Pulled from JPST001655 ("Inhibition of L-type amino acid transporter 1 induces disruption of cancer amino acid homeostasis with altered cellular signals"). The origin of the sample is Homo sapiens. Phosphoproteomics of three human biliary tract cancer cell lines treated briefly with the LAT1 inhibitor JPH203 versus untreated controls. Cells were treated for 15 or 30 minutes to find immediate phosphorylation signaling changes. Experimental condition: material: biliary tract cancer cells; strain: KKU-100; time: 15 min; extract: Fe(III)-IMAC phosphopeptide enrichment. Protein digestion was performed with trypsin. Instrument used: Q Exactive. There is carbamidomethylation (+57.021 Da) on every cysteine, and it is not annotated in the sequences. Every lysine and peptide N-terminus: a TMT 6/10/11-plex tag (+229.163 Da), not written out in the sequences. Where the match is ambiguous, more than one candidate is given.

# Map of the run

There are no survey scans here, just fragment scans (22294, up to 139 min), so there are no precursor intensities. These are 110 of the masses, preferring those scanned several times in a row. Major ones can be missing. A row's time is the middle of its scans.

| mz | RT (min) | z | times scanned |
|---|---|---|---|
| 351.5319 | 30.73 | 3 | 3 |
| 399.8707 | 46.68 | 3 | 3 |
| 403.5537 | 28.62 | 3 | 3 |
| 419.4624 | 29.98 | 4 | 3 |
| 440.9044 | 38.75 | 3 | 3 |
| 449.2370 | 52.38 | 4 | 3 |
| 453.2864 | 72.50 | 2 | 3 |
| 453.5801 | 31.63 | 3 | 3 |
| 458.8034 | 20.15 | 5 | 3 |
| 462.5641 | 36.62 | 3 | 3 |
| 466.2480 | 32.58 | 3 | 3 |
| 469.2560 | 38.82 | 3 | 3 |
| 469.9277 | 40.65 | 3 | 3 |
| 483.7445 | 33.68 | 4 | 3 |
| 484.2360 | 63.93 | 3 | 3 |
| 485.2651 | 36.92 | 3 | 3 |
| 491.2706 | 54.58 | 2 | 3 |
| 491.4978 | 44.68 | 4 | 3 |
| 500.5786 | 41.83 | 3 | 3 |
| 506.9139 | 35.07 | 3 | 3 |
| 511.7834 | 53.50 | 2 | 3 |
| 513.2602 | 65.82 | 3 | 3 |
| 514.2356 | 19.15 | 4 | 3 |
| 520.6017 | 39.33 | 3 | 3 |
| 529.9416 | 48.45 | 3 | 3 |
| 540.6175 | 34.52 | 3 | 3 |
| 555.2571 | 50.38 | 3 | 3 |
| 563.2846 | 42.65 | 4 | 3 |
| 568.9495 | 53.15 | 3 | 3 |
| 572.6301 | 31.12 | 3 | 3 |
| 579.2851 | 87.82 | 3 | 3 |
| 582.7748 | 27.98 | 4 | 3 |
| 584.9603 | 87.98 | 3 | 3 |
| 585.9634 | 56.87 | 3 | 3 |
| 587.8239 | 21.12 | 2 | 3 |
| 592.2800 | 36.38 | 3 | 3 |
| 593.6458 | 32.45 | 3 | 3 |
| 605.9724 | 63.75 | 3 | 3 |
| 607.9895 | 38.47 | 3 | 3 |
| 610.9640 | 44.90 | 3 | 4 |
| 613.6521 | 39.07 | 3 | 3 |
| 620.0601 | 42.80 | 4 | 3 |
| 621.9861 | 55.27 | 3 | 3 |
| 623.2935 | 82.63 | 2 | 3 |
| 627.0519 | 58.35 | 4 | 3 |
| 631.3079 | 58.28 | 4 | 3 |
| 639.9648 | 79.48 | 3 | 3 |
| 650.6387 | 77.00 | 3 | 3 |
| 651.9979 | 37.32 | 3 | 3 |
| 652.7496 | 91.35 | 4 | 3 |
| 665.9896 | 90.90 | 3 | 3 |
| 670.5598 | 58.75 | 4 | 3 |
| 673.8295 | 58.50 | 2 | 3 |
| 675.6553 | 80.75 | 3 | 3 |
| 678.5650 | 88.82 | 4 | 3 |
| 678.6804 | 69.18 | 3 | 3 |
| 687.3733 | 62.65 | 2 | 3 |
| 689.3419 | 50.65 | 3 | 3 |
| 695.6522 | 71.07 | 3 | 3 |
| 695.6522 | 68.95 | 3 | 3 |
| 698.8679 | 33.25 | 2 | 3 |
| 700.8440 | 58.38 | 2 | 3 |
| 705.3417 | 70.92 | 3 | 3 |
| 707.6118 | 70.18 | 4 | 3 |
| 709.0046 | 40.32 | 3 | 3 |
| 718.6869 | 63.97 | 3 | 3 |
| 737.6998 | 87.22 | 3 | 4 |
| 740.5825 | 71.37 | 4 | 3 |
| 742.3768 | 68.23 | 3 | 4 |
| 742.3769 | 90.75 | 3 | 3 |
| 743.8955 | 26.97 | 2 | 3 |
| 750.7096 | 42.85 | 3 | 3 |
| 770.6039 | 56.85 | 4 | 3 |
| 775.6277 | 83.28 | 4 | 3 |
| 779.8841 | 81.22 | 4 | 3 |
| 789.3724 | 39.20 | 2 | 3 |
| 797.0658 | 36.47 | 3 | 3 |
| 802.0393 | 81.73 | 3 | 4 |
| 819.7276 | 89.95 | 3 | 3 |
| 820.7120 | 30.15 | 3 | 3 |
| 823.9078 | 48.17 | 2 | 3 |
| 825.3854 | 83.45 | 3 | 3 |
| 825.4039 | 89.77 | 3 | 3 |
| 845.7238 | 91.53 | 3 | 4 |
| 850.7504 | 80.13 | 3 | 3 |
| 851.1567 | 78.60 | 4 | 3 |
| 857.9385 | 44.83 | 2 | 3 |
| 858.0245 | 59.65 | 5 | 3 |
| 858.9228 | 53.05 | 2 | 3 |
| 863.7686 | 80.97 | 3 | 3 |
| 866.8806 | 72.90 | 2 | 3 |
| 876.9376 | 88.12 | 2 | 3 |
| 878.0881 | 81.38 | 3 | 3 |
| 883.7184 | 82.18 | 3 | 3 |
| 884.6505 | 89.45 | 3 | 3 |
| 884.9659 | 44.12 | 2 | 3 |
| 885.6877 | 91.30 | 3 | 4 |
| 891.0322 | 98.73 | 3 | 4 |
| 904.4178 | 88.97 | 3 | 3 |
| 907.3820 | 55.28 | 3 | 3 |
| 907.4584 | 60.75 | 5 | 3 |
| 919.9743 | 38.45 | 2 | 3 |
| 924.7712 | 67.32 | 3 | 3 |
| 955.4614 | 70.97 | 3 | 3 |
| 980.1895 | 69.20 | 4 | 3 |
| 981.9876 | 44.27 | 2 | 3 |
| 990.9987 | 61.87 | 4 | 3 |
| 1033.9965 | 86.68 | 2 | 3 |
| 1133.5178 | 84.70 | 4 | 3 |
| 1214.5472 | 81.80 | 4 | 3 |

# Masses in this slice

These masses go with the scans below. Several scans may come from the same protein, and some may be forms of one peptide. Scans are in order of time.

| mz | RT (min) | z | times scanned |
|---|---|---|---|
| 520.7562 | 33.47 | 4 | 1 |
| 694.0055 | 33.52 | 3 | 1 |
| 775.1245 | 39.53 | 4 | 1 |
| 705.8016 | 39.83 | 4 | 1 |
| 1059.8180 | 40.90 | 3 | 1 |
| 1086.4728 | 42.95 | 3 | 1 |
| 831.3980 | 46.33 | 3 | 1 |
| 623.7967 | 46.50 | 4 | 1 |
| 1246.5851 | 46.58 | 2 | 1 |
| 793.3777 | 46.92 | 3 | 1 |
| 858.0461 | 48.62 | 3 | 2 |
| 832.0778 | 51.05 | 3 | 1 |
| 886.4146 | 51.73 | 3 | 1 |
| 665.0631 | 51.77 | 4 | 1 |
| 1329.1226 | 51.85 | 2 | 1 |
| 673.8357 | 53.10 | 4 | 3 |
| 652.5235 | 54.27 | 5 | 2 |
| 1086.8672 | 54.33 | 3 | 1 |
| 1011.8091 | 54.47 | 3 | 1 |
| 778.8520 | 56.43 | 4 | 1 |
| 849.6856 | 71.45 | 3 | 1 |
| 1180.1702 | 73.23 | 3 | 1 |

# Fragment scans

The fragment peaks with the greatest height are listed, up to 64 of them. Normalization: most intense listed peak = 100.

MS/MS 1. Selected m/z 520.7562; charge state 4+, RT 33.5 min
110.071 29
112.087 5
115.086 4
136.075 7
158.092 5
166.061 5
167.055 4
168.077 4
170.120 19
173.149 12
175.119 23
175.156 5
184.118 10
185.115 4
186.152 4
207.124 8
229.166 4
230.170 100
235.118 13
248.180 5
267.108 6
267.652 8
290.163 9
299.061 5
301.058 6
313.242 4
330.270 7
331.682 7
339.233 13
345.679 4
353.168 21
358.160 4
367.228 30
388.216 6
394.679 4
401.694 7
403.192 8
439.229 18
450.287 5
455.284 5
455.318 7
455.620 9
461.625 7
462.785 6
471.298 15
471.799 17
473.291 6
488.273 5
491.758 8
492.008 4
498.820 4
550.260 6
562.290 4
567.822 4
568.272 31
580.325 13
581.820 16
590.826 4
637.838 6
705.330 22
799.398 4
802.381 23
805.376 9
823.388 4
First choice: HSS[+79.9663]GQDKPHETYR
Chance of being right: 50%
Alternatives: HS[+79.9663]SGQDKPHETYR [45%]
From: General transcription factor 3C polypeptide 1 (GTF3C1, Q12789)
Explained peaks, assuming the first: 175.119 (y1), 439.229 (y3), 568.272 (y4), 705.330 (y5), 353.168 (y5++), 802.381 (y6), 401.694 (y6++), 580.325 (y7++), 637.838 (y8++), 367.228 (b1), 184.118 (b1++), 158.092 (y1-NH3), 550.260 (y4-H2O), 823.388 (b6-H3PO4), 590.826 (b7-H3PO4++), 339.233 (a1), 207.124 (internal PH-CO), 235.118 (internal PH), 267.108 (internal HE), 455.318 (internal KP), 473.291 (internal DK), 110.071 (immonium H), 112.087 (immonium R-NH3), 136.075 (immonium Y), 230.170 (whole tag)

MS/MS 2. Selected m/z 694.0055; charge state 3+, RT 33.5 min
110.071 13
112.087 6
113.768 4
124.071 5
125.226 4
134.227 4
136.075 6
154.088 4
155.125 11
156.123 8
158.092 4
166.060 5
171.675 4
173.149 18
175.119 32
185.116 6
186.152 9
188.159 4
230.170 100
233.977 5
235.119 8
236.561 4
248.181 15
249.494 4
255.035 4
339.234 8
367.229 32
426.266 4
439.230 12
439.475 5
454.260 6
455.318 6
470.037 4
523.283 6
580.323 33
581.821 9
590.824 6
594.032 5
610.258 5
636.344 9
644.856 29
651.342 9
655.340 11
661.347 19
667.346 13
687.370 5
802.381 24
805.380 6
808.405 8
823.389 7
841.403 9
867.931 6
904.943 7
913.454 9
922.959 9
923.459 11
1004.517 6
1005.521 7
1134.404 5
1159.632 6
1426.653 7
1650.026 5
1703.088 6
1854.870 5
First choice: HSS[+79.9663]GQDKPHETYR
Chance of being right: 95%
Alternatives: none
From: General transcription factor 3C polypeptide 1 (GTF3C1, Q12789)
Explained peaks: 175.119 (y1), 439.230 (y3), 802.381 (y6), 1159.632 (y7), 580.323 (y7++), 367.229 (b1), 454.260 (b2), 158.092 (y1-NH3), 808.405 (y12-H3PO4++), 523.283 (b3-H3PO4), 823.389 (b6-H3PO4), 590.824 (b7-H3PO4++), 339.234 (a1), 426.266 (a2), 661.347 (parent-H3PO4+++), 110.071 (immonium H), 112.087 (immonium R-NH3), 136.075 (immonium Y), 230.170 (whole tag)

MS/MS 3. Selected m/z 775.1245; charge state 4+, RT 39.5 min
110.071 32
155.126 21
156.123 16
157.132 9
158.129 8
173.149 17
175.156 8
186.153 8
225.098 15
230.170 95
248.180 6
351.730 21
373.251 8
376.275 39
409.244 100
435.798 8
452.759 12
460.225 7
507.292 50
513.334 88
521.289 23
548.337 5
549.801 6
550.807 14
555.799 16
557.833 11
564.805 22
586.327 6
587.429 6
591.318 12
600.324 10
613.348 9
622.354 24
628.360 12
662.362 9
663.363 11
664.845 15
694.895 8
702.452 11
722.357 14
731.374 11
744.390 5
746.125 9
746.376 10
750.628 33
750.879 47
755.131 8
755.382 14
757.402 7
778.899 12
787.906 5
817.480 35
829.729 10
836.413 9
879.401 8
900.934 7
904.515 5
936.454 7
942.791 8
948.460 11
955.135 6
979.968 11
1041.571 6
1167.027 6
First choice: KDDSHSAEDS[+79.9663]EDEKEDHK
Chance of being right: 99%
Alternatives: none
From: Nuclear ubiquitous casein and cyclin-dependent kinase substrate 1 (NUCKS1, Q9H1E3)
Explained peaks: 376.275 (y1), 513.334 (y2), 628.360 (y3), 757.402 (y4), 557.833 (y5++), 622.354 (y6++), 744.390 (y8++), 587.429 (b1), 702.452 (b2), 351.730 (b2++), 817.480 (b3), 409.244 (b3++), 904.515 (b4), 452.759 (b4++), 1041.571 (b5), 521.289 (b5++), 564.805 (b6++), 600.324 (b7++), 664.845 (b8++), 722.357 (b9++), 613.348 (y6-H2O++), 778.899 (y9-H3PO4++), 836.413 (y10-H3PO4++), 900.934 (y11-H3PO4++), 936.454 (y12-H3PO4++), 979.968 (y13-H3PO4++), 555.799 (b6-H2O++), 591.318 (b7-H2O++), 750.628 (parent-H3PO4++++), 225.098 (internal SH), 731.374 (internal EDEK), 110.071 (immonium H), 230.170 (whole tag), 750.879 (parent-H3PO4++++ iso1)

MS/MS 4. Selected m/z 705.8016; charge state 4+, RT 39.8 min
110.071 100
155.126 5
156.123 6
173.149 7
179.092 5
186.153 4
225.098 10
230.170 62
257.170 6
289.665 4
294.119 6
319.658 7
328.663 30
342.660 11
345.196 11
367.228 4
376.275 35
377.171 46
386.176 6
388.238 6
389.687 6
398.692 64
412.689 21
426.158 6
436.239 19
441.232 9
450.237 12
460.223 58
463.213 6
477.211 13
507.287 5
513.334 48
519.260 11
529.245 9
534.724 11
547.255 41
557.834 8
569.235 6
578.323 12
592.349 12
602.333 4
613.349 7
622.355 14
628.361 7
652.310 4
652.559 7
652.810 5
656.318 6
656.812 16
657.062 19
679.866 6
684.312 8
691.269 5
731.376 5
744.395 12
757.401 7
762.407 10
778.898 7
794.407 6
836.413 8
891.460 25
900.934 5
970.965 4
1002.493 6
Compared with scan 3, this peptide measures about 277.29 Da lighter. Recurring here: that scan's y1, y2, y3, y4, y5++, y6++ and y8++. Shifted by that mass, divided by the ion's charge: that scan's b6++ to 426.158 (b5++ here).
First choice: DDSHS[+79.9663]AEDS[+79.9663]EDEKEDHK
Chance of being right: 99%
Alternatives: none
From: Nuclear ubiquitous casein and cyclin-dependent kinase substrate 1 (NUCKS1, Q9H1E3)
Explained peaks: 376.275 (y1), 513.334 (y2), 257.170 (y2++), 628.361 (y3), 757.401 (y4), 557.834 (y5++), 622.355 (y6++), 679.866 (y7++), 744.395 (y8++), 569.235 (y14++++), 345.196 (b1), 460.223 (b2), 547.255 (b3), 684.312 (b4), 342.660 (b4++), 426.158 (b5++), 613.349 (y6-H2O++), 778.898 (y9-H3PO4++), 836.413 (y10-H3PO4++), 900.934 (y11-H3PO4++), 529.245 (b3-H2O), 377.171 (b5-H3PO4++), 412.689 (b6-H3PO4++), 477.211 (b7-H3PO4++), 534.724 (b8-H3PO4++), 519.260 (a3), 656.318 (a4), 225.098 (internal SH), 602.333 (internal DEK), 731.376 (internal EDEK), 110.071 (immonium H), 230.170 (whole tag)

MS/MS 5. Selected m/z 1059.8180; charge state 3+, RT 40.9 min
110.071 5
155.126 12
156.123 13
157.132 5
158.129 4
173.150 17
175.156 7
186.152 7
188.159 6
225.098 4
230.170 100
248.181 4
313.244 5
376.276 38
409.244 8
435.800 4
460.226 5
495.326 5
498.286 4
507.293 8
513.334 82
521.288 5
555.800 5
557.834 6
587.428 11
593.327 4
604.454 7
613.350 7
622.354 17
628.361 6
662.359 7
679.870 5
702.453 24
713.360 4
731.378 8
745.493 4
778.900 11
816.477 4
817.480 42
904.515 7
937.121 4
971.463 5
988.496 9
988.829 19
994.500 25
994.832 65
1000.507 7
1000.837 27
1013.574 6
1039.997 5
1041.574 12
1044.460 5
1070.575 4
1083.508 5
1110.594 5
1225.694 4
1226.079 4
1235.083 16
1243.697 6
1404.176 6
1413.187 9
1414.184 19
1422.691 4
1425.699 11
Compared with scan 3, this peptide measures about 79.96 Da heavier. Shared peaks include that scan's b4, b5, b5++, y1, y2, y3, y5++ and y6++.
First choice: KDDSHS[+79.9663]AEDS[+79.9663]EDEKEDHK
Chance of being right: 99%
Alternatives: none
From: Nuclear ubiquitous casein and cyclin-dependent kinase substrate 1 (NUCKS1, Q9H1E3)
Explained peaks: 376.276 (y1), 513.334 (y2), 628.361 (y3), 557.834 (y5++), 1243.697 (y6), 622.354 (y6++), 679.870 (y7++), 587.428 (b1), 702.453 (b2), 817.480 (b3), 409.244 (b3++), 904.515 (b4), 1041.574 (b5), 521.288 (b5++), 495.326 (y2-H2O), 1225.694 (y6-H2O), 613.350 (y6-H2O++), 778.900 (y9-H3PO4++), 1110.594 (b6-H3PO4), 555.800 (b6-H3PO4++), 1425.699 (b9-H3PO4), 713.360 (b9-H3PO4++), 1013.574 (a5), 731.378 (internal EDEK), 110.071 (immonium H), 230.170 (whole tag)

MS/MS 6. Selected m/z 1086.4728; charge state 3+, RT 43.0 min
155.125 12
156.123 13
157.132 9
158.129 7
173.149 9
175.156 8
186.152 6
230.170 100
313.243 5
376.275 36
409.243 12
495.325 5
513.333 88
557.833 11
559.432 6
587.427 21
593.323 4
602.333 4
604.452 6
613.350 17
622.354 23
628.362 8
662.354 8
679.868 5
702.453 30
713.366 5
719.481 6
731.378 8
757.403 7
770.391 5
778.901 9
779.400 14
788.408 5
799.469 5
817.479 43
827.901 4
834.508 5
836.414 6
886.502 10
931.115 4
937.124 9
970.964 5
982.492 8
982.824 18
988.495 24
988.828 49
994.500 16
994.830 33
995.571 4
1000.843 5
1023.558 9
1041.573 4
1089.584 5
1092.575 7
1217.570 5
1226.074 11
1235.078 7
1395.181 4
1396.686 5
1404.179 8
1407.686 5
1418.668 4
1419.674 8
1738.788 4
First choice: KDDS[+79.9663]HS[+79.9663]AEDS[+79.9663]EDEKEDHK
Chance of being right: 40%
Alternatives: something unlisted [60%]
From: Nuclear ubiquitous casein and cyclin-dependent kinase substrate 1 (NUCKS1, Q9H1E3), if the peptide is right
Explained peaks: 376.275 (y1), 513.333 (y2), 628.362 (y3), 757.403 (y4), 557.833 (y5++), 622.354 (y6++), 679.868 (y7++), 587.427 (b1), 702.453 (b2), 817.479 (b3), 409.243 (b3++), 495.325 (y2-H2O), 613.350 (y6-H2O++), 778.901 (y9-H3PO4++), 836.414 (y10-H3PO4++), 799.469 (b3-H2O), 886.502 (b4-H3PO4), 1023.558 (b5-H3PO4), 559.432 (a1), 602.333 (internal DEK), 731.378 (internal EDEK), 230.170 (whole tag), 779.400 (y9-H3PO4++ iso1)

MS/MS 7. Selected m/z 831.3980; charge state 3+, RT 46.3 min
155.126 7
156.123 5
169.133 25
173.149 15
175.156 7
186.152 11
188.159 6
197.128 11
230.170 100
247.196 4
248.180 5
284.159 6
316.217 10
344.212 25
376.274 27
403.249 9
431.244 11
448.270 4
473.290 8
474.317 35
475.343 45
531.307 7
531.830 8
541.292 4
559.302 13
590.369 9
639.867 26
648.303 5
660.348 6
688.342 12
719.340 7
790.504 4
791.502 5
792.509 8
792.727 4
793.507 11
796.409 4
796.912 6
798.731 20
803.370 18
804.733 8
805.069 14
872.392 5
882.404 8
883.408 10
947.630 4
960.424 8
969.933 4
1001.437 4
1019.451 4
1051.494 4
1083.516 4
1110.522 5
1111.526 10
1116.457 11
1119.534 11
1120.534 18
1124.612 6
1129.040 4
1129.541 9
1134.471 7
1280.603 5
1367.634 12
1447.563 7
First choice: NSQEDS[+79.9663]EDSEDKDVK
Chance of being right: 65%
Alternatives: NSQEDSEDS[+79.9663]EDKDVK [20%]
From: Nuclear ubiquitous casein and cyclin-dependent kinase substrate 1 (NUCKS1, Q9H1E3)
Explained peaks, assuming the first: 376.274 (y1), 475.343 (y2), 590.369 (y3), 947.630 (y4), 474.317 (y4++), 531.830 (y5++), 639.867 (y7++), 344.212 (b1), 431.244 (b2), 559.302 (b3), 688.342 (b4), 803.370 (b5), 796.409 (y10-H3PO4++), 541.292 (b3-H2O), 872.392 (b6-H3PO4), 1001.437 (b7-H3PO4), 1116.457 (b8-H3PO4), 1447.563 (b11-H3PO4), 960.424 (b13-H3PO4++), 316.217 (a1), 403.249 (a2), 531.307 (a3), 660.348 (a4), 798.731 (parent-H3PO4+++), 473.290 (internal DK), 230.170 (whole tag), 796.912 (y10-H3PO4++ iso1)

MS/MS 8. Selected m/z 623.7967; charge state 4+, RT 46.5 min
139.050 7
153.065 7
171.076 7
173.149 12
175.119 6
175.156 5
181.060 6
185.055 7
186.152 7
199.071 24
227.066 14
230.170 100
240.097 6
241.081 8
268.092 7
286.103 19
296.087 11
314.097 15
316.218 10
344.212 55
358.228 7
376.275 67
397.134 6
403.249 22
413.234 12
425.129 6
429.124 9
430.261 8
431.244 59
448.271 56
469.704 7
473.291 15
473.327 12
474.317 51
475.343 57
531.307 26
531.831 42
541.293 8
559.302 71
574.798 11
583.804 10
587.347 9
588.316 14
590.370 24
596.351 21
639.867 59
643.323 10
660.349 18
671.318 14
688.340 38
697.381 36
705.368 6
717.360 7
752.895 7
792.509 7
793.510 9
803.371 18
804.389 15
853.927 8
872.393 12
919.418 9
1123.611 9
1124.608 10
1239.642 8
First choice: NSQEDS[+79.9663]EDSEDKDVK
Chance of being right: 98%
Alternatives: none
From: Nuclear ubiquitous casein and cyclin-dependent kinase substrate 1 (NUCKS1, Q9H1E3)
Explained peaks: 376.275 (y1), 475.343 (y2), 590.370 (y3), 474.317 (y4++), 531.831 (y5++), 596.351 (y6++), 639.867 (y7++), 697.381 (y8++), 344.212 (b1), 431.244 (b2), 559.302 (b3), 688.340 (b4), 803.371 (b5), 587.347 (y6-H2O++), 752.895 (y9-H2O++), 853.927 (y11-H3PO4++), 413.234 (b2-H2O), 541.293 (b3-H2O), 671.318 (b4-NH3), 872.393 (b6-H3PO4), 316.218 (a1), 403.249 (a2), 531.307 (a3), 660.349 (a4), 473.291 (internal DK), 588.316 (internal DKD), 717.360 (internal EDKD), 230.170 (whole tag)

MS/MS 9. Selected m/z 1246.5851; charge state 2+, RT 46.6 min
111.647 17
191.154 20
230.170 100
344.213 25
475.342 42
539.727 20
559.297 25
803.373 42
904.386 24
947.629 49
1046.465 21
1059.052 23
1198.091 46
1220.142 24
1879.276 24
First choice: NSQEDSEDS[+79.9663]EDKDVK
Chance of being right: 45%
Alternatives: NSQEDS[+79.9663]EDSEDKDVK [45%]
From: Nuclear ubiquitous casein and cyclin-dependent kinase substrate 1 (NUCKS1, Q9H1E3)
Explained peaks, assuming the first: 475.342 (y2), 947.629 (y4), 344.213 (b1), 803.373 (b5), 230.170 (whole tag)

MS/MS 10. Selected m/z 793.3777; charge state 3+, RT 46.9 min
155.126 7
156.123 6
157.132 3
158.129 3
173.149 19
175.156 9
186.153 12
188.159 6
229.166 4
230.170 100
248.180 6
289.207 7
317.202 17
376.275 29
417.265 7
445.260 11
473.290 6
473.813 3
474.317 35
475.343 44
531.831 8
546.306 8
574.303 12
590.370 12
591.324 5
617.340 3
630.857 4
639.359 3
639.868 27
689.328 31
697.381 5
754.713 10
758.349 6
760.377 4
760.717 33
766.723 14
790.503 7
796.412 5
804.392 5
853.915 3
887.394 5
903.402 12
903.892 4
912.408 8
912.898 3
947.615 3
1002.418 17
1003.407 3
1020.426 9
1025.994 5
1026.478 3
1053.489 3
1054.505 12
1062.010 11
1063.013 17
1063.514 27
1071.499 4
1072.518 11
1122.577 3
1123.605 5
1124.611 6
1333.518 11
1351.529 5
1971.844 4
Against scan 8, this peptide measures about 114.05 Da lighter. Recurring here: scan 8's y1, y2, y3, y4++, y5++, y7++ and y8++. Moved by the same mass: scan 8's b2 to 317.202 (b1 here), b3 to 445.260 (b2 here), b4 to 574.303 (b3 here), b5 to 689.328 (b4 here).
First choice: SQEDS[+79.9663]EDSEDKDVK
Chance of being right: 95%
Alternatives: none
From: Nuclear ubiquitous casein and cyclin-dependent kinase substrate 1 (NUCKS1, Q9H1E3)
Explained peaks: 376.275 (y1), 475.343 (y2), 590.370 (y3), 474.317 (y4++), 531.831 (y5++), 639.868 (y7++), 697.381 (y8++), 317.202 (b1), 445.260 (b2), 574.303 (b3), 689.328 (b4), 630.857 (y7-H2O++), 796.412 (y10-H3PO4++), 758.349 (b5-H3PO4), 887.394 (b6-H3PO4), 1002.418 (b7-H3PO4), 1333.518 (b10-H3PO4), 903.402 (b12-H3PO4++), 289.207 (a1), 417.265 (a2), 546.306 (a3), 760.717 (parent-H3PO4+++), 473.290 (internal DK), 230.170 (whole tag)

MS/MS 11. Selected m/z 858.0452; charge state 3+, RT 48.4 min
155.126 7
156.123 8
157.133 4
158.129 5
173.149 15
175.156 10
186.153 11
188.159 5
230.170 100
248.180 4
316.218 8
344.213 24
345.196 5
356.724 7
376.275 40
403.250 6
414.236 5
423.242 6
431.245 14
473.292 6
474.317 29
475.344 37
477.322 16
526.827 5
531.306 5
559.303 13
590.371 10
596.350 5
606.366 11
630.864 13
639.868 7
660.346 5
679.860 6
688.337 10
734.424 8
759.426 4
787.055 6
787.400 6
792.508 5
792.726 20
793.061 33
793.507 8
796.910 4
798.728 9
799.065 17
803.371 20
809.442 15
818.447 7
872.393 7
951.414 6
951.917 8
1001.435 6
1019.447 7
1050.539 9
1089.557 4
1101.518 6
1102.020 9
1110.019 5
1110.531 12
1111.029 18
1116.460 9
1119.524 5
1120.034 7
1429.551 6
Compared with scan 8, the neutral mass is about 79.96 Da heavier. Shared peaks include that scan's b2, b3, b5, y1, y2, y3, y4++ and y6++.
First choice: NSQEDS[+79.9663]EDS[+79.9663]EDKDVK
Chance of being right: 99%
Alternatives: none
From: Nuclear ubiquitous casein and cyclin-dependent kinase substrate 1 (NUCKS1, Q9H1E3)
Explained peaks: 376.275 (y1), 475.344 (y2), 590.371 (y3), 474.317 (y4++), 596.350 (y6++), 344.213 (b1), 431.245 (b2), 559.303 (b3), 803.371 (b5), 630.864 (y7-H3PO4++), 872.393 (b6-H3PO4), 1001.435 (b7-H3PO4), 1116.460 (b8-H3PO4), 316.218 (a1), 403.250 (a2), 531.306 (a3), 230.170 (whole tag)

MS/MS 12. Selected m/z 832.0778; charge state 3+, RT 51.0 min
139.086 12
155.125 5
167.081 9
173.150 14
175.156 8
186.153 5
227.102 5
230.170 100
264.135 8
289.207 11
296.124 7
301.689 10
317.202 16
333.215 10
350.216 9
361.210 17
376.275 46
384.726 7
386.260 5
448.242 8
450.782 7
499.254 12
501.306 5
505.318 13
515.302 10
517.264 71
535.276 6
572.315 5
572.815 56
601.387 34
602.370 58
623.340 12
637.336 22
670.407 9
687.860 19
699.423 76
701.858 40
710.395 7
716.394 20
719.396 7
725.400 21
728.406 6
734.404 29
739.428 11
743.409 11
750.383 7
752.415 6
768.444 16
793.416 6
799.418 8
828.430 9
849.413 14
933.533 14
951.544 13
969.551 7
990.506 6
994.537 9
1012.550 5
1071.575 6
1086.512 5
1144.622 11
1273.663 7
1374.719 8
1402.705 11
First choice: SPKEEDEEPES[+79.9663]PPEK
Chance of being right: 99%
Alternatives: none
From: Nuclear ubiquitous casein and cyclin-dependent kinase substrate 1 (NUCKS1, Q9H1E3)
Explained peaks: 376.275 (y1), 505.318 (y2), 602.370 (y3), 301.689 (y3++), 699.423 (y4), 350.216 (y4++), 317.202 (b1), 386.260 (b3++), 450.782 (b4++), 515.302 (b5++), 1144.622 (b6), 572.815 (b6++), 1273.663 (b7), 637.336 (b7++), 1402.705 (b8), 701.858 (b8++), 750.383 (b9++), 768.444 (y5-H3PO4), 384.726 (y5-H3PO4++), 994.537 (y7-H3PO4), 849.413 (b11-H3PO4++), 289.207 (a1), 1374.719 (a8), 799.418 (parent-H3PO4+++), 227.102 (internal EP), 828.430 (internal PKEED), 230.170 (whole tag)

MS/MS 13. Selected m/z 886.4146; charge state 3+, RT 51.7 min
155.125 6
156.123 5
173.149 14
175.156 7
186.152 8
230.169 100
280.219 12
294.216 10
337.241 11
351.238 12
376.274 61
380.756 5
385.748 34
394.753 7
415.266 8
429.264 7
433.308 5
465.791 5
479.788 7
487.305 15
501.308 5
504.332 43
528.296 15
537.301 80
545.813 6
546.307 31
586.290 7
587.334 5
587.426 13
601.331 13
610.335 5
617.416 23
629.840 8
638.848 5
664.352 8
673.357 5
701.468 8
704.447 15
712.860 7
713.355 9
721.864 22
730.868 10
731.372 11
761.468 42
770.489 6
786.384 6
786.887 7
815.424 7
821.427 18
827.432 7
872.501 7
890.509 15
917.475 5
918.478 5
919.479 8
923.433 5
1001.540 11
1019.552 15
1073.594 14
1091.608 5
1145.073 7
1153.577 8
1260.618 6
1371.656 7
First choice: KNS[+79.9663]STDQGS[+79.9663]DEEGSLQK
Chance of being right: 80%
Alternatives: KNSS[+79.9663]TDQGS[+79.9663]DEEGSLQK [15%]
From: General transcription factor 3C polypeptide 1 (GTF3C1, Q12789)
Explained peaks, assuming the first: 376.274 (y1), 504.332 (y2), 617.416 (y3), 704.447 (y4), 761.468 (y5), 890.509 (y6), 1019.552 (y7), 587.426 (b1), 294.216 (b1++), 701.468 (b2), 351.238 (b2++), 586.290 (b6++), 487.305 (y2-NH3), 872.501 (y6-H2O), 1001.540 (y7-H2O), 1260.618 (y10-H3PO4), 770.489 (b3-H3PO4), 385.748 (b3-H3PO4++), 429.264 (b4-H3PO4++), 479.788 (b5-H3PO4++), 1073.594 (b6-H3PO4), 537.301 (b6-H3PO4++), 601.331 (b7-H3PO4++), 629.840 (b8-H3PO4++), 230.169 (whole tag)

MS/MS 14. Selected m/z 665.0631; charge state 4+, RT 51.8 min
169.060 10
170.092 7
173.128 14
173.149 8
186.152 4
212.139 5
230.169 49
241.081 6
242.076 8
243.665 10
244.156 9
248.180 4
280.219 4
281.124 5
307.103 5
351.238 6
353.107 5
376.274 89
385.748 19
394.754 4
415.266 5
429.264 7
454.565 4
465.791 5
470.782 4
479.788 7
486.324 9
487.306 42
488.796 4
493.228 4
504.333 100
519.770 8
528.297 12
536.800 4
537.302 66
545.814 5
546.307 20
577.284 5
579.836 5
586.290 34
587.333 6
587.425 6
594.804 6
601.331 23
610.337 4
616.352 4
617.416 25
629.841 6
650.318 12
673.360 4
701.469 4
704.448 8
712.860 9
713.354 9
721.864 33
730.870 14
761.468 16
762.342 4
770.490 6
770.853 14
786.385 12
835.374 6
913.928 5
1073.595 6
First choice: KNS[+79.9663]STDQGS[+79.9663]DEEGSLQK
Chance of being right: 85%
Alternatives: KNSS[+79.9663]TDQGS[+79.9663]DEEGSLQK [15%]
From: General transcription factor 3C polypeptide 1 (GTF3C1, Q12789)
Explained peaks, assuming the first: 376.274 (y1), 504.333 (y2), 617.416 (y3), 704.448 (y4), 761.468 (y5), 587.425 (b1), 701.469 (b2), 351.238 (b2++), 586.290 (b6++), 650.318 (b7++), 486.324 (y2-H2O), 487.306 (y2-NH3), 244.156 (y2-NH3++), 770.490 (b3-H3PO4), 385.748 (b3-H3PO4++), 429.264 (b4-H3PO4++), 479.788 (b5-H3PO4++), 519.770 (b5-H2O++), 1073.595 (b6-H3PO4), 537.302 (b6-H3PO4++), 577.284 (b6-H2O++), 601.331 (b7-H3PO4++), 629.841 (b8-H3PO4++), 770.853 (b10-H3PO4++), 835.374 (b11-H3PO4++), 230.169 (whole tag)

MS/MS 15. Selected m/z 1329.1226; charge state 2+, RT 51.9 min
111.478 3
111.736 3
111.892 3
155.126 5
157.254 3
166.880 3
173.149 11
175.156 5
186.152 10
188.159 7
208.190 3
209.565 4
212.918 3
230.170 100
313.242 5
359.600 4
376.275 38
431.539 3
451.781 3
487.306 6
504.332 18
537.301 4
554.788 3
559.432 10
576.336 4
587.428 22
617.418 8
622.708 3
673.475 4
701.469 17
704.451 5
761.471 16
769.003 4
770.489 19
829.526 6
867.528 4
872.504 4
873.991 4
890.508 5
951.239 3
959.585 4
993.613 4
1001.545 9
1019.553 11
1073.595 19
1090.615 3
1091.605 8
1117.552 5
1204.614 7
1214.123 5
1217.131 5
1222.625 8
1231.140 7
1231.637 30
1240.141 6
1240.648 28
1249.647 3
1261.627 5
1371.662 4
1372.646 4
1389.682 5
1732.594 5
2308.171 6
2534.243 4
Same neutral mass as scan 14, in a different charge state and at about the same time. Shared peaks include scan 14's b1, b2, y1, y2, y3, y4 and y5.
First choice: KNS[+79.9663]STDQGS[+79.9663]DEEGSLQK
Chance of being right: 50%
Alternatives: KNSST[+79.9663]DQGS[+79.9663]DEEGSLQK [25%]; KNSS[+79.9663]TDQGS[+79.9663]DEEGSLQK [20%]
From: General transcription factor 3C polypeptide 1 (GTF3C1, Q12789)
Explained peaks, assuming the first: 376.275 (y1), 504.332 (y2), 617.418 (y3), 704.451 (y4), 761.471 (y5), 890.508 (y6), 1019.553 (y7), 587.428 (b1), 701.469 (b2), 487.306 (y2-NH3), 872.504 (y6-H2O), 1001.545 (y7-H2O), 1117.552 (y8-NH3), 770.489 (b3-H3PO4), 1073.595 (b6-H3PO4), 559.432 (a1), 673.475 (a2), 230.170 (whole tag)

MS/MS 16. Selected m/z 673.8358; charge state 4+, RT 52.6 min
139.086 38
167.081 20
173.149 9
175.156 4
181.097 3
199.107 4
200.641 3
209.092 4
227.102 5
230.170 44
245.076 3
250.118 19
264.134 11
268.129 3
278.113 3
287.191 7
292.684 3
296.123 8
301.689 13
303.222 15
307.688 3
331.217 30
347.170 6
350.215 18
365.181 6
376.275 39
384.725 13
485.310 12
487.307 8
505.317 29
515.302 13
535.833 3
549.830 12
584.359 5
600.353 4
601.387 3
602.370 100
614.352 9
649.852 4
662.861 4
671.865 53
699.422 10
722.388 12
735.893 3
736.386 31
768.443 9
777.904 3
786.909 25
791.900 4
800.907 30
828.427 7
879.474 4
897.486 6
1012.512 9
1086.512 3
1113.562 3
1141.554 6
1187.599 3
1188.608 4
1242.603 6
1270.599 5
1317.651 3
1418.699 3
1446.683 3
Compared with scan 12, this peptide measures about 198.10 Da heavier. The peaks in common include scan 12's y1, y2, y3, y3++, y4 and y4++. Moved by the same mass, divided by the ion's charge: that scan's b1 to 515.302 (b3 here), b3++ to 485.310 (b5++ here), b4++ to 549.830 (b6++ here), b5++ to 614.352 (b7++ here), b6++ to 671.865 (b8++ here).
First choice: TPSPKEEDEEPES[+79.9663]PPEK
Chance of being right: 99%
Alternatives: none
From: Nuclear ubiquitous casein and cyclin-dependent kinase substrate 1 (NUCKS1, Q9H1E3)
Explained peaks: 376.275 (y1), 505.317 (y2), 602.370 (y3), 301.689 (y3++), 699.422 (y4), 350.215 (y4++), 331.217 (b1), 515.302 (b3), 485.310 (b5++), 549.830 (b6++), 614.352 (b7++), 671.865 (b8++), 736.386 (b9++), 800.907 (b10++), 584.359 (y3-H2O), 292.684 (y3-H2O++), 768.443 (y5-H3PO4), 384.725 (y5-H3PO4++), 897.486 (y6-H3PO4), 662.861 (b8-H2O++), 791.900 (b10-H2O++), 303.222 (a1), 487.307 (a3), 199.107 (internal EP-CO), 209.092 (internal EP-H2O), 227.102 (internal EP), 245.076 (internal ED), 828.427 (internal PKEED), 230.170 (whole tag)

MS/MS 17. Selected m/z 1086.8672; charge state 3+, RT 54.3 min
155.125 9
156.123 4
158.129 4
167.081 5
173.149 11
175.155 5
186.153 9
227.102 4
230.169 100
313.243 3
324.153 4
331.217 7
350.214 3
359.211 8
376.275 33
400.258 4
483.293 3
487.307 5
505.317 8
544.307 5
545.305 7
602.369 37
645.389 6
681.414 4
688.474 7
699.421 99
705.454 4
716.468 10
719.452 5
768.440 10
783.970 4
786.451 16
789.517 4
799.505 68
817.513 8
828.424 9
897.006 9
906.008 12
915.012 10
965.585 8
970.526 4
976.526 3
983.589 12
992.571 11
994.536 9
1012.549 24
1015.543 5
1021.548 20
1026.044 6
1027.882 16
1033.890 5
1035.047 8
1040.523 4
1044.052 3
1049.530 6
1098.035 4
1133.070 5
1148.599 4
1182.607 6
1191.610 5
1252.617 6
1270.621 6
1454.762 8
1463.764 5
Compared with scan 16, the neutral mass is about 566.27 Da heavier. Recurring here: scan 16's y1, y2, y3, y4 and y4++. Shifted by that mass, divided by the ion's charge: scan 16's b5++ to 768.440 (b7++ here).
First choice: EKTPS[+79.9663]PKEEDEEPES[+79.9663]PPEK
Chance of being right: 98%
Alternatives: none
From: Nuclear ubiquitous casein and cyclin-dependent kinase substrate 1 (NUCKS1, Q9H1E3)
Explained peaks: 376.275 (y1), 505.317 (y2), 602.369 (y3), 699.421 (y4), 350.214 (y4++), 359.211 (b1), 716.468 (b2), 817.513 (b3), 768.440 (b7++), 487.307 (y2-H2O), 681.414 (y4-H2O), 994.536 (y7-H3PO4), 1252.617 (y9-H3PO4), 1040.523 (y14-H3PO4++), 799.505 (b3-H2O), 400.258 (b3-H2O++), 983.589 (b5-H3PO4), 719.452 (b7-H3PO4++), 783.970 (b8-H3PO4++), 906.008 (b10-H3PO4++), 970.526 (b11-H3PO4++), 1035.047 (b12-H3PO4++), 331.217 (a1), 688.474 (a2), 789.517 (a3), 227.102 (internal EP), 324.153 (internal PPE), 828.424 (internal PKEED), 230.169 (whole tag)

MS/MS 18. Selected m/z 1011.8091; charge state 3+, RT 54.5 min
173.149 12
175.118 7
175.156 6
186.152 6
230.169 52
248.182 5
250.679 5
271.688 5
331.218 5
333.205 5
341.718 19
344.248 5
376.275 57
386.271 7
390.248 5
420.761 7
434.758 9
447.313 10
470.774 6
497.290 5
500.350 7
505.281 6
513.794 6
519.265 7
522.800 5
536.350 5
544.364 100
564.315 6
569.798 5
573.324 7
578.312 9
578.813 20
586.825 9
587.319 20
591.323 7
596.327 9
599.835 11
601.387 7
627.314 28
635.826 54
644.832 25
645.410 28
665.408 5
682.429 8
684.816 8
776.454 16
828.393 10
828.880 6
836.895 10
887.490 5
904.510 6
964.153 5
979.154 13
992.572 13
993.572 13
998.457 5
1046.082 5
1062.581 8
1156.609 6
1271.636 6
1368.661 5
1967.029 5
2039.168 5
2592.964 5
First choice: RRAS[+79.9663]WASEN[+0.9840]GETDAEGTQMTPAK at M+1
Chance of being right: 90%
Alternatives: none
From: General transcription factor 3C polypeptide 1 (GTF3C1, Q12789)
Explained peaks: 376.275 (y1), 447.313 (y2), 544.364 (y3), 645.410 (y4), 776.454 (y5), 904.510 (y6), 1062.581 (y8), 998.457 (y17++), 386.271 (b1), 271.688 (b2++), 519.265 (b6++), 684.816 (b9++), 887.490 (y6-NH3), 682.429 (b4-H3PO4), 341.718 (b4-H3PO4++), 434.758 (b5-H3PO4++), 513.794 (b7-H3PO4++), 578.312 (b8-H3PO4++), 635.826 (b9-H3PO4++), 836.895 (b13-H3PO4++), 230.169 (whole tag), 578.813 (b8-H3PO4++ iso1)

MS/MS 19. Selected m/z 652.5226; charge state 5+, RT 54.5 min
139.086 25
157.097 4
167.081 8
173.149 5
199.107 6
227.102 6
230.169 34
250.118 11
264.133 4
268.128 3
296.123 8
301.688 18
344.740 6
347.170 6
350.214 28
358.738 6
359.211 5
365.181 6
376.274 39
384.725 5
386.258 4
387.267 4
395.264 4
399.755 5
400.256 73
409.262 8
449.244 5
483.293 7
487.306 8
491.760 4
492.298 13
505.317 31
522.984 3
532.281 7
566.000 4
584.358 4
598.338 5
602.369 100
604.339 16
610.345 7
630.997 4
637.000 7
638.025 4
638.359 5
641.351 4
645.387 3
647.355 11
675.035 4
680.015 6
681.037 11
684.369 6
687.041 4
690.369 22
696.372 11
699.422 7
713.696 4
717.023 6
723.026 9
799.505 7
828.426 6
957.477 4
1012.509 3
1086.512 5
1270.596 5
Same neutral mass as scan 17, at another charge and at about the same time. A modification may sit on another residue here, which would move the fragments between the two sites. The peaks in common include scan 17's b1, y1, y2, y3, y4 and y4++.
First choice: EKT[+79.9663]PSPKEEDEEPES[+79.9663]PPEK
Chance of being right: 65%
Alternatives: EKTPS[+79.9663]PKEEDEEPES[+79.9663]PPEK [15%]; EKT[+79.9663]PS[+79.9663]PKEEDEEPESPPEK [15%]
From: Nuclear ubiquitous casein and cyclin-dependent kinase substrate 1 (NUCKS1, Q9H1E3)
Explained peaks, assuming the first: 376.274 (y1), 505.317 (y2), 602.369 (y3), 301.688 (y3++), 699.422 (y4), 350.214 (y4++), 359.211 (b1), 358.738 (b2++), 449.244 (b3++), 637.000 (b10+++), 680.015 (b11+++), 723.026 (b12+++), 487.306 (y2-H2O), 584.358 (y3-H2O), 384.725 (y5-H3PO4++), 799.505 (b3-H3PO4), 400.256 (b3-H3PO4++), 492.298 (b5-H3PO4++), 532.281 (b5-H2O++), 199.107 (internal EP-CO), 227.102 (internal EP), 828.426 (internal PKEED), 230.169 (whole tag)

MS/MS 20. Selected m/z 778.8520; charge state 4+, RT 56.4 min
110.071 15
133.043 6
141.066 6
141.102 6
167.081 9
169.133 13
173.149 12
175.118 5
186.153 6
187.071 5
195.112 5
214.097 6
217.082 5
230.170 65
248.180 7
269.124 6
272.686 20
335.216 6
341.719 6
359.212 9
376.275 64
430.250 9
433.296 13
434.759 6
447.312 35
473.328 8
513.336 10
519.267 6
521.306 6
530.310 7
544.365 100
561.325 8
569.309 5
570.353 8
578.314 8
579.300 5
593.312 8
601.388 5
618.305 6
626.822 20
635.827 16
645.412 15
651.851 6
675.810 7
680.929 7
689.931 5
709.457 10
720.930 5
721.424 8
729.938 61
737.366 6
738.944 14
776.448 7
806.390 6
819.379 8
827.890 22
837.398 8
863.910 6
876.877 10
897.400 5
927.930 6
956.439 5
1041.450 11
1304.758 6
First choice: RRAS[+79.9663]WASENGETDAEGT[+79.9663]QMTPAK at M+1
Chance of being right: 45%
Alternatives: RRAS[+79.9663]WASENGET[+79.9663]DAEGTQMTPAK at M+1 [30%]; RRAS[+79.9663]WAS[+79.9663]ENGETDAEGTQMTPAK at M+1 [10%]
From: General transcription factor 3C polypeptide 1 (GTF3C1, Q12789)
Explained peaks, assuming the first: 376.275 (y1), 447.312 (y2), 544.365 (y3), 272.686 (y3++), 645.412 (y4), 776.448 (y5), 519.267 (b6++), 341.719 (b4-H3PO4++), 434.759 (b5-H3PO4++), 578.314 (b8-H3PO4++), 675.810 (b9-NH3++), 876.877 (b13-NH3++), 230.170 (whole tag)

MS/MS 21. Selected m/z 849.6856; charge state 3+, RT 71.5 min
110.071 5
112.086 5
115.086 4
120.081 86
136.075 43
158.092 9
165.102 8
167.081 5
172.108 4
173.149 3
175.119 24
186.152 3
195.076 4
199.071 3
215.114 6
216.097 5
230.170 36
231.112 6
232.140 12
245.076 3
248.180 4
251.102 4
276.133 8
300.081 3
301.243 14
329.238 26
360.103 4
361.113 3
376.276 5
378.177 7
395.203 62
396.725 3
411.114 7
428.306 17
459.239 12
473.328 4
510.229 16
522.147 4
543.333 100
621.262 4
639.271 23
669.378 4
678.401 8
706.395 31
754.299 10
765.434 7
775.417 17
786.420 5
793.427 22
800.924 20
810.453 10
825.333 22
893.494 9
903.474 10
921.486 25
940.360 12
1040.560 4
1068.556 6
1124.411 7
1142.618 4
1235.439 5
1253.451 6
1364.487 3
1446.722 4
First choice: VVDYSQFQES[+79.9663]DDADEDYGR
Chance of being right: 99%
Alternatives: none
From: Nuclear ubiquitous casein and cyclin-dependent kinase substrate 1 (NUCKS1, Q9H1E3)
Explained peaks: 175.119 (y1), 232.140 (y2), 395.203 (y3), 510.229 (y4), 639.271 (y5), 754.299 (y6), 825.333 (y7), 940.360 (y8), 329.238 (b1), 428.306 (b2), 543.333 (b3), 706.395 (b4), 793.427 (b5), 921.486 (b6), 1068.556 (b7), 158.092 (y1-NH3), 215.114 (y2-NH3), 378.177 (y3-NH3), 621.262 (y5-H2O), 1124.411 (y10-H3PO4), 1253.451 (y11-H3PO4), 775.417 (b5-H2O), 903.474 (b6-H2O), 301.243 (a1), 678.401 (a4), 765.434 (a5), 893.494 (a6), 1040.560 (a7), 216.097 (internal SQ), 245.076 (internal DE), 251.102 (internal YS), 276.133 (internal QF), 360.103 (internal DED), 112.086 (immonium R-NH3), 120.081 (immonium F), 136.075 (immonium Y), 230.170 (whole tag)

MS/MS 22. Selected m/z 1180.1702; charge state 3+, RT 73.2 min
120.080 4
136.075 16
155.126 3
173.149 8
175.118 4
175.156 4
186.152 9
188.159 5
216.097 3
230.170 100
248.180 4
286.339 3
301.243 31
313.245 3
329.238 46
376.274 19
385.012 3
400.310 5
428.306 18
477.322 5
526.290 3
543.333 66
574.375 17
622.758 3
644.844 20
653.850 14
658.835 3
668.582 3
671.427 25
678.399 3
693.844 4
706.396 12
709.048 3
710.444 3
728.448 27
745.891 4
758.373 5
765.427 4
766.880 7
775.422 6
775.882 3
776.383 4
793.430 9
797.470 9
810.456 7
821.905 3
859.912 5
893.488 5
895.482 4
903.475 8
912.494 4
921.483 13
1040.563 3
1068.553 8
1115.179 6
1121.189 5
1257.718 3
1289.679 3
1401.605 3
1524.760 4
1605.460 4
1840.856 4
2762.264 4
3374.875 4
Relative to scan 21, the neutral mass is about 991.45 Da heavier. Recurring here: scan 21's b1, b2, b3, b4, b5, b6 and b7.
First choice: VVDYSQFQES[+79.9663]DDADEDYGRDS[+79.9663]GPPTK
Chance of being right: 99%
Alternatives: none
From: Nuclear ubiquitous casein and cyclin-dependent kinase substrate 1 (NUCKS1, Q9H1E3)
Explained peaks: 376.274 (y1), 477.322 (y2), 574.375 (y3), 671.427 (y4), 728.448 (y5), 329.238 (b1), 428.306 (b2), 543.333 (b3), 706.396 (b4), 793.430 (b5), 921.483 (b6), 1068.553 (b7), 710.444 (y5-H2O), 797.470 (y6-H3PO4), 912.494 (y7-H3PO4), 644.844 (y10-H3PO4++), 766.880 (y12-H3PO4++), 859.912 (y14-H3PO4++), 775.422 (b5-H2O), 903.475 (b6-H2O), 301.243 (a1), 400.310 (a2), 678.399 (a4), 765.427 (a5), 893.488 (a6), 1040.563 (a7), 216.097 (internal SQ), 120.080 (immonium F), 136.075 (immonium Y), 230.170 (whole tag)

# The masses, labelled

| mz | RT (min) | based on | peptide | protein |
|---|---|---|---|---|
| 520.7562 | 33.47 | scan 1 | HSS[+79.9663]GQDKPHETYR (site uncertain) | GTF3C1 |
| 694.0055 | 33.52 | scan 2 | HSS[+79.9663]GQDKPHETYR | GTF3C1 |
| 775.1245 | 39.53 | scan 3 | KDDSHSAEDS[+79.9663]EDEKEDHK | NUCKS1 |
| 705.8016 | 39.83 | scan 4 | DDSHS[+79.9663]AEDS[+79.9663]EDEKEDHK | NUCKS1 |
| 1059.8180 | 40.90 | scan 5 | KDDSHS[+79.9663]AEDS[+79.9663]EDEKEDHK | NUCKS1 |
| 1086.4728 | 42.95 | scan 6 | KDDS[+79.9663]HS[+79.9663]AEDS[+79.9663]EDEKEDHK (only a guess) | NUCKS1, if the peptide is right |
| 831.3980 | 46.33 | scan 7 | NSQEDS[+79.9663]EDSEDKDVK (site uncertain) | NUCKS1 |
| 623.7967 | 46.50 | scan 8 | NSQEDS[+79.9663]EDSEDKDVK | NUCKS1 |
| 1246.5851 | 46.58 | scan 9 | NSQEDSEDS[+79.9663]EDKDVK (site uncertain) | NUCKS1 |
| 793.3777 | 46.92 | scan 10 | SQEDS[+79.9663]EDSEDKDVK | NUCKS1 |
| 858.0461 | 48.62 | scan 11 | NSQEDS[+79.9663]EDS[+79.9663]EDKDVK | NUCKS1 |
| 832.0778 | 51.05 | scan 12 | SPKEEDEEPES[+79.9663]PPEK | NUCKS1 |
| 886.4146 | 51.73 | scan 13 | KNS[+79.9663]STDQGS[+79.9663]DEEGSLQK (site uncertain) | GTF3C1 |
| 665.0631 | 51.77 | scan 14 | KNS[+79.9663]STDQGS[+79.9663]DEEGSLQK (site uncertain) | GTF3C1 |
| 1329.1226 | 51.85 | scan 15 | KNS[+79.9663]STDQGS[+79.9663]DEEGSLQK (site uncertain) | GTF3C1 |
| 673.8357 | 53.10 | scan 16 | TPSPKEEDEEPES[+79.9663]PPEK | NUCKS1 |
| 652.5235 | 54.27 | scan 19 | EKT[+79.9663]PSPKEEDEEPES[+79.9663]PPEK (site uncertain) | NUCKS1 |
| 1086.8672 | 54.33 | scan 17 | EKTPS[+79.9663]PKEEDEEPES[+79.9663]PPEK | NUCKS1 |
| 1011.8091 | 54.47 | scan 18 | RRAS[+79.9663]WASEN[+0.9840]GETDAEGTQMTPAK at M+1 | GTF3C1 |
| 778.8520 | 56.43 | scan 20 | RRAS[+79.9663]WASENGETDAEGT[+79.9663]QMTPAK at M+1 (site uncertain) | GTF3C1 |
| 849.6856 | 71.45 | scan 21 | VVDYSQFQES[+79.9663]DDADEDYGR | NUCKS1 |
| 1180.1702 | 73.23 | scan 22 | VVDYSQFQES[+79.9663]DDADEDYGRDS[+79.9663]GPPTK | NUCKS1 |

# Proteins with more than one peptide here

- Scans 1, 2, 13, 14, 15, 18 and 20: 3 peptides of General transcription factor 3C polypeptide 1 (GTF3C1, Q12789). These scans cover residues 601-613, 1060-1076 and 1862-1884 of its 2109 residues.
- Scans 3, 4, 5, 7, 8, 9, 10, 11, 12, 16, 17, 19, 21 and 22: 9 peptides of Nuclear ubiquitous casein and cyclin-dependent kinase substrate 1 (NUCKS1, Q9H1E3). These scans cover residues 10-35, 53-67, 70-87 and 200-218 of its 243 residues. Scan 6 may belong here too.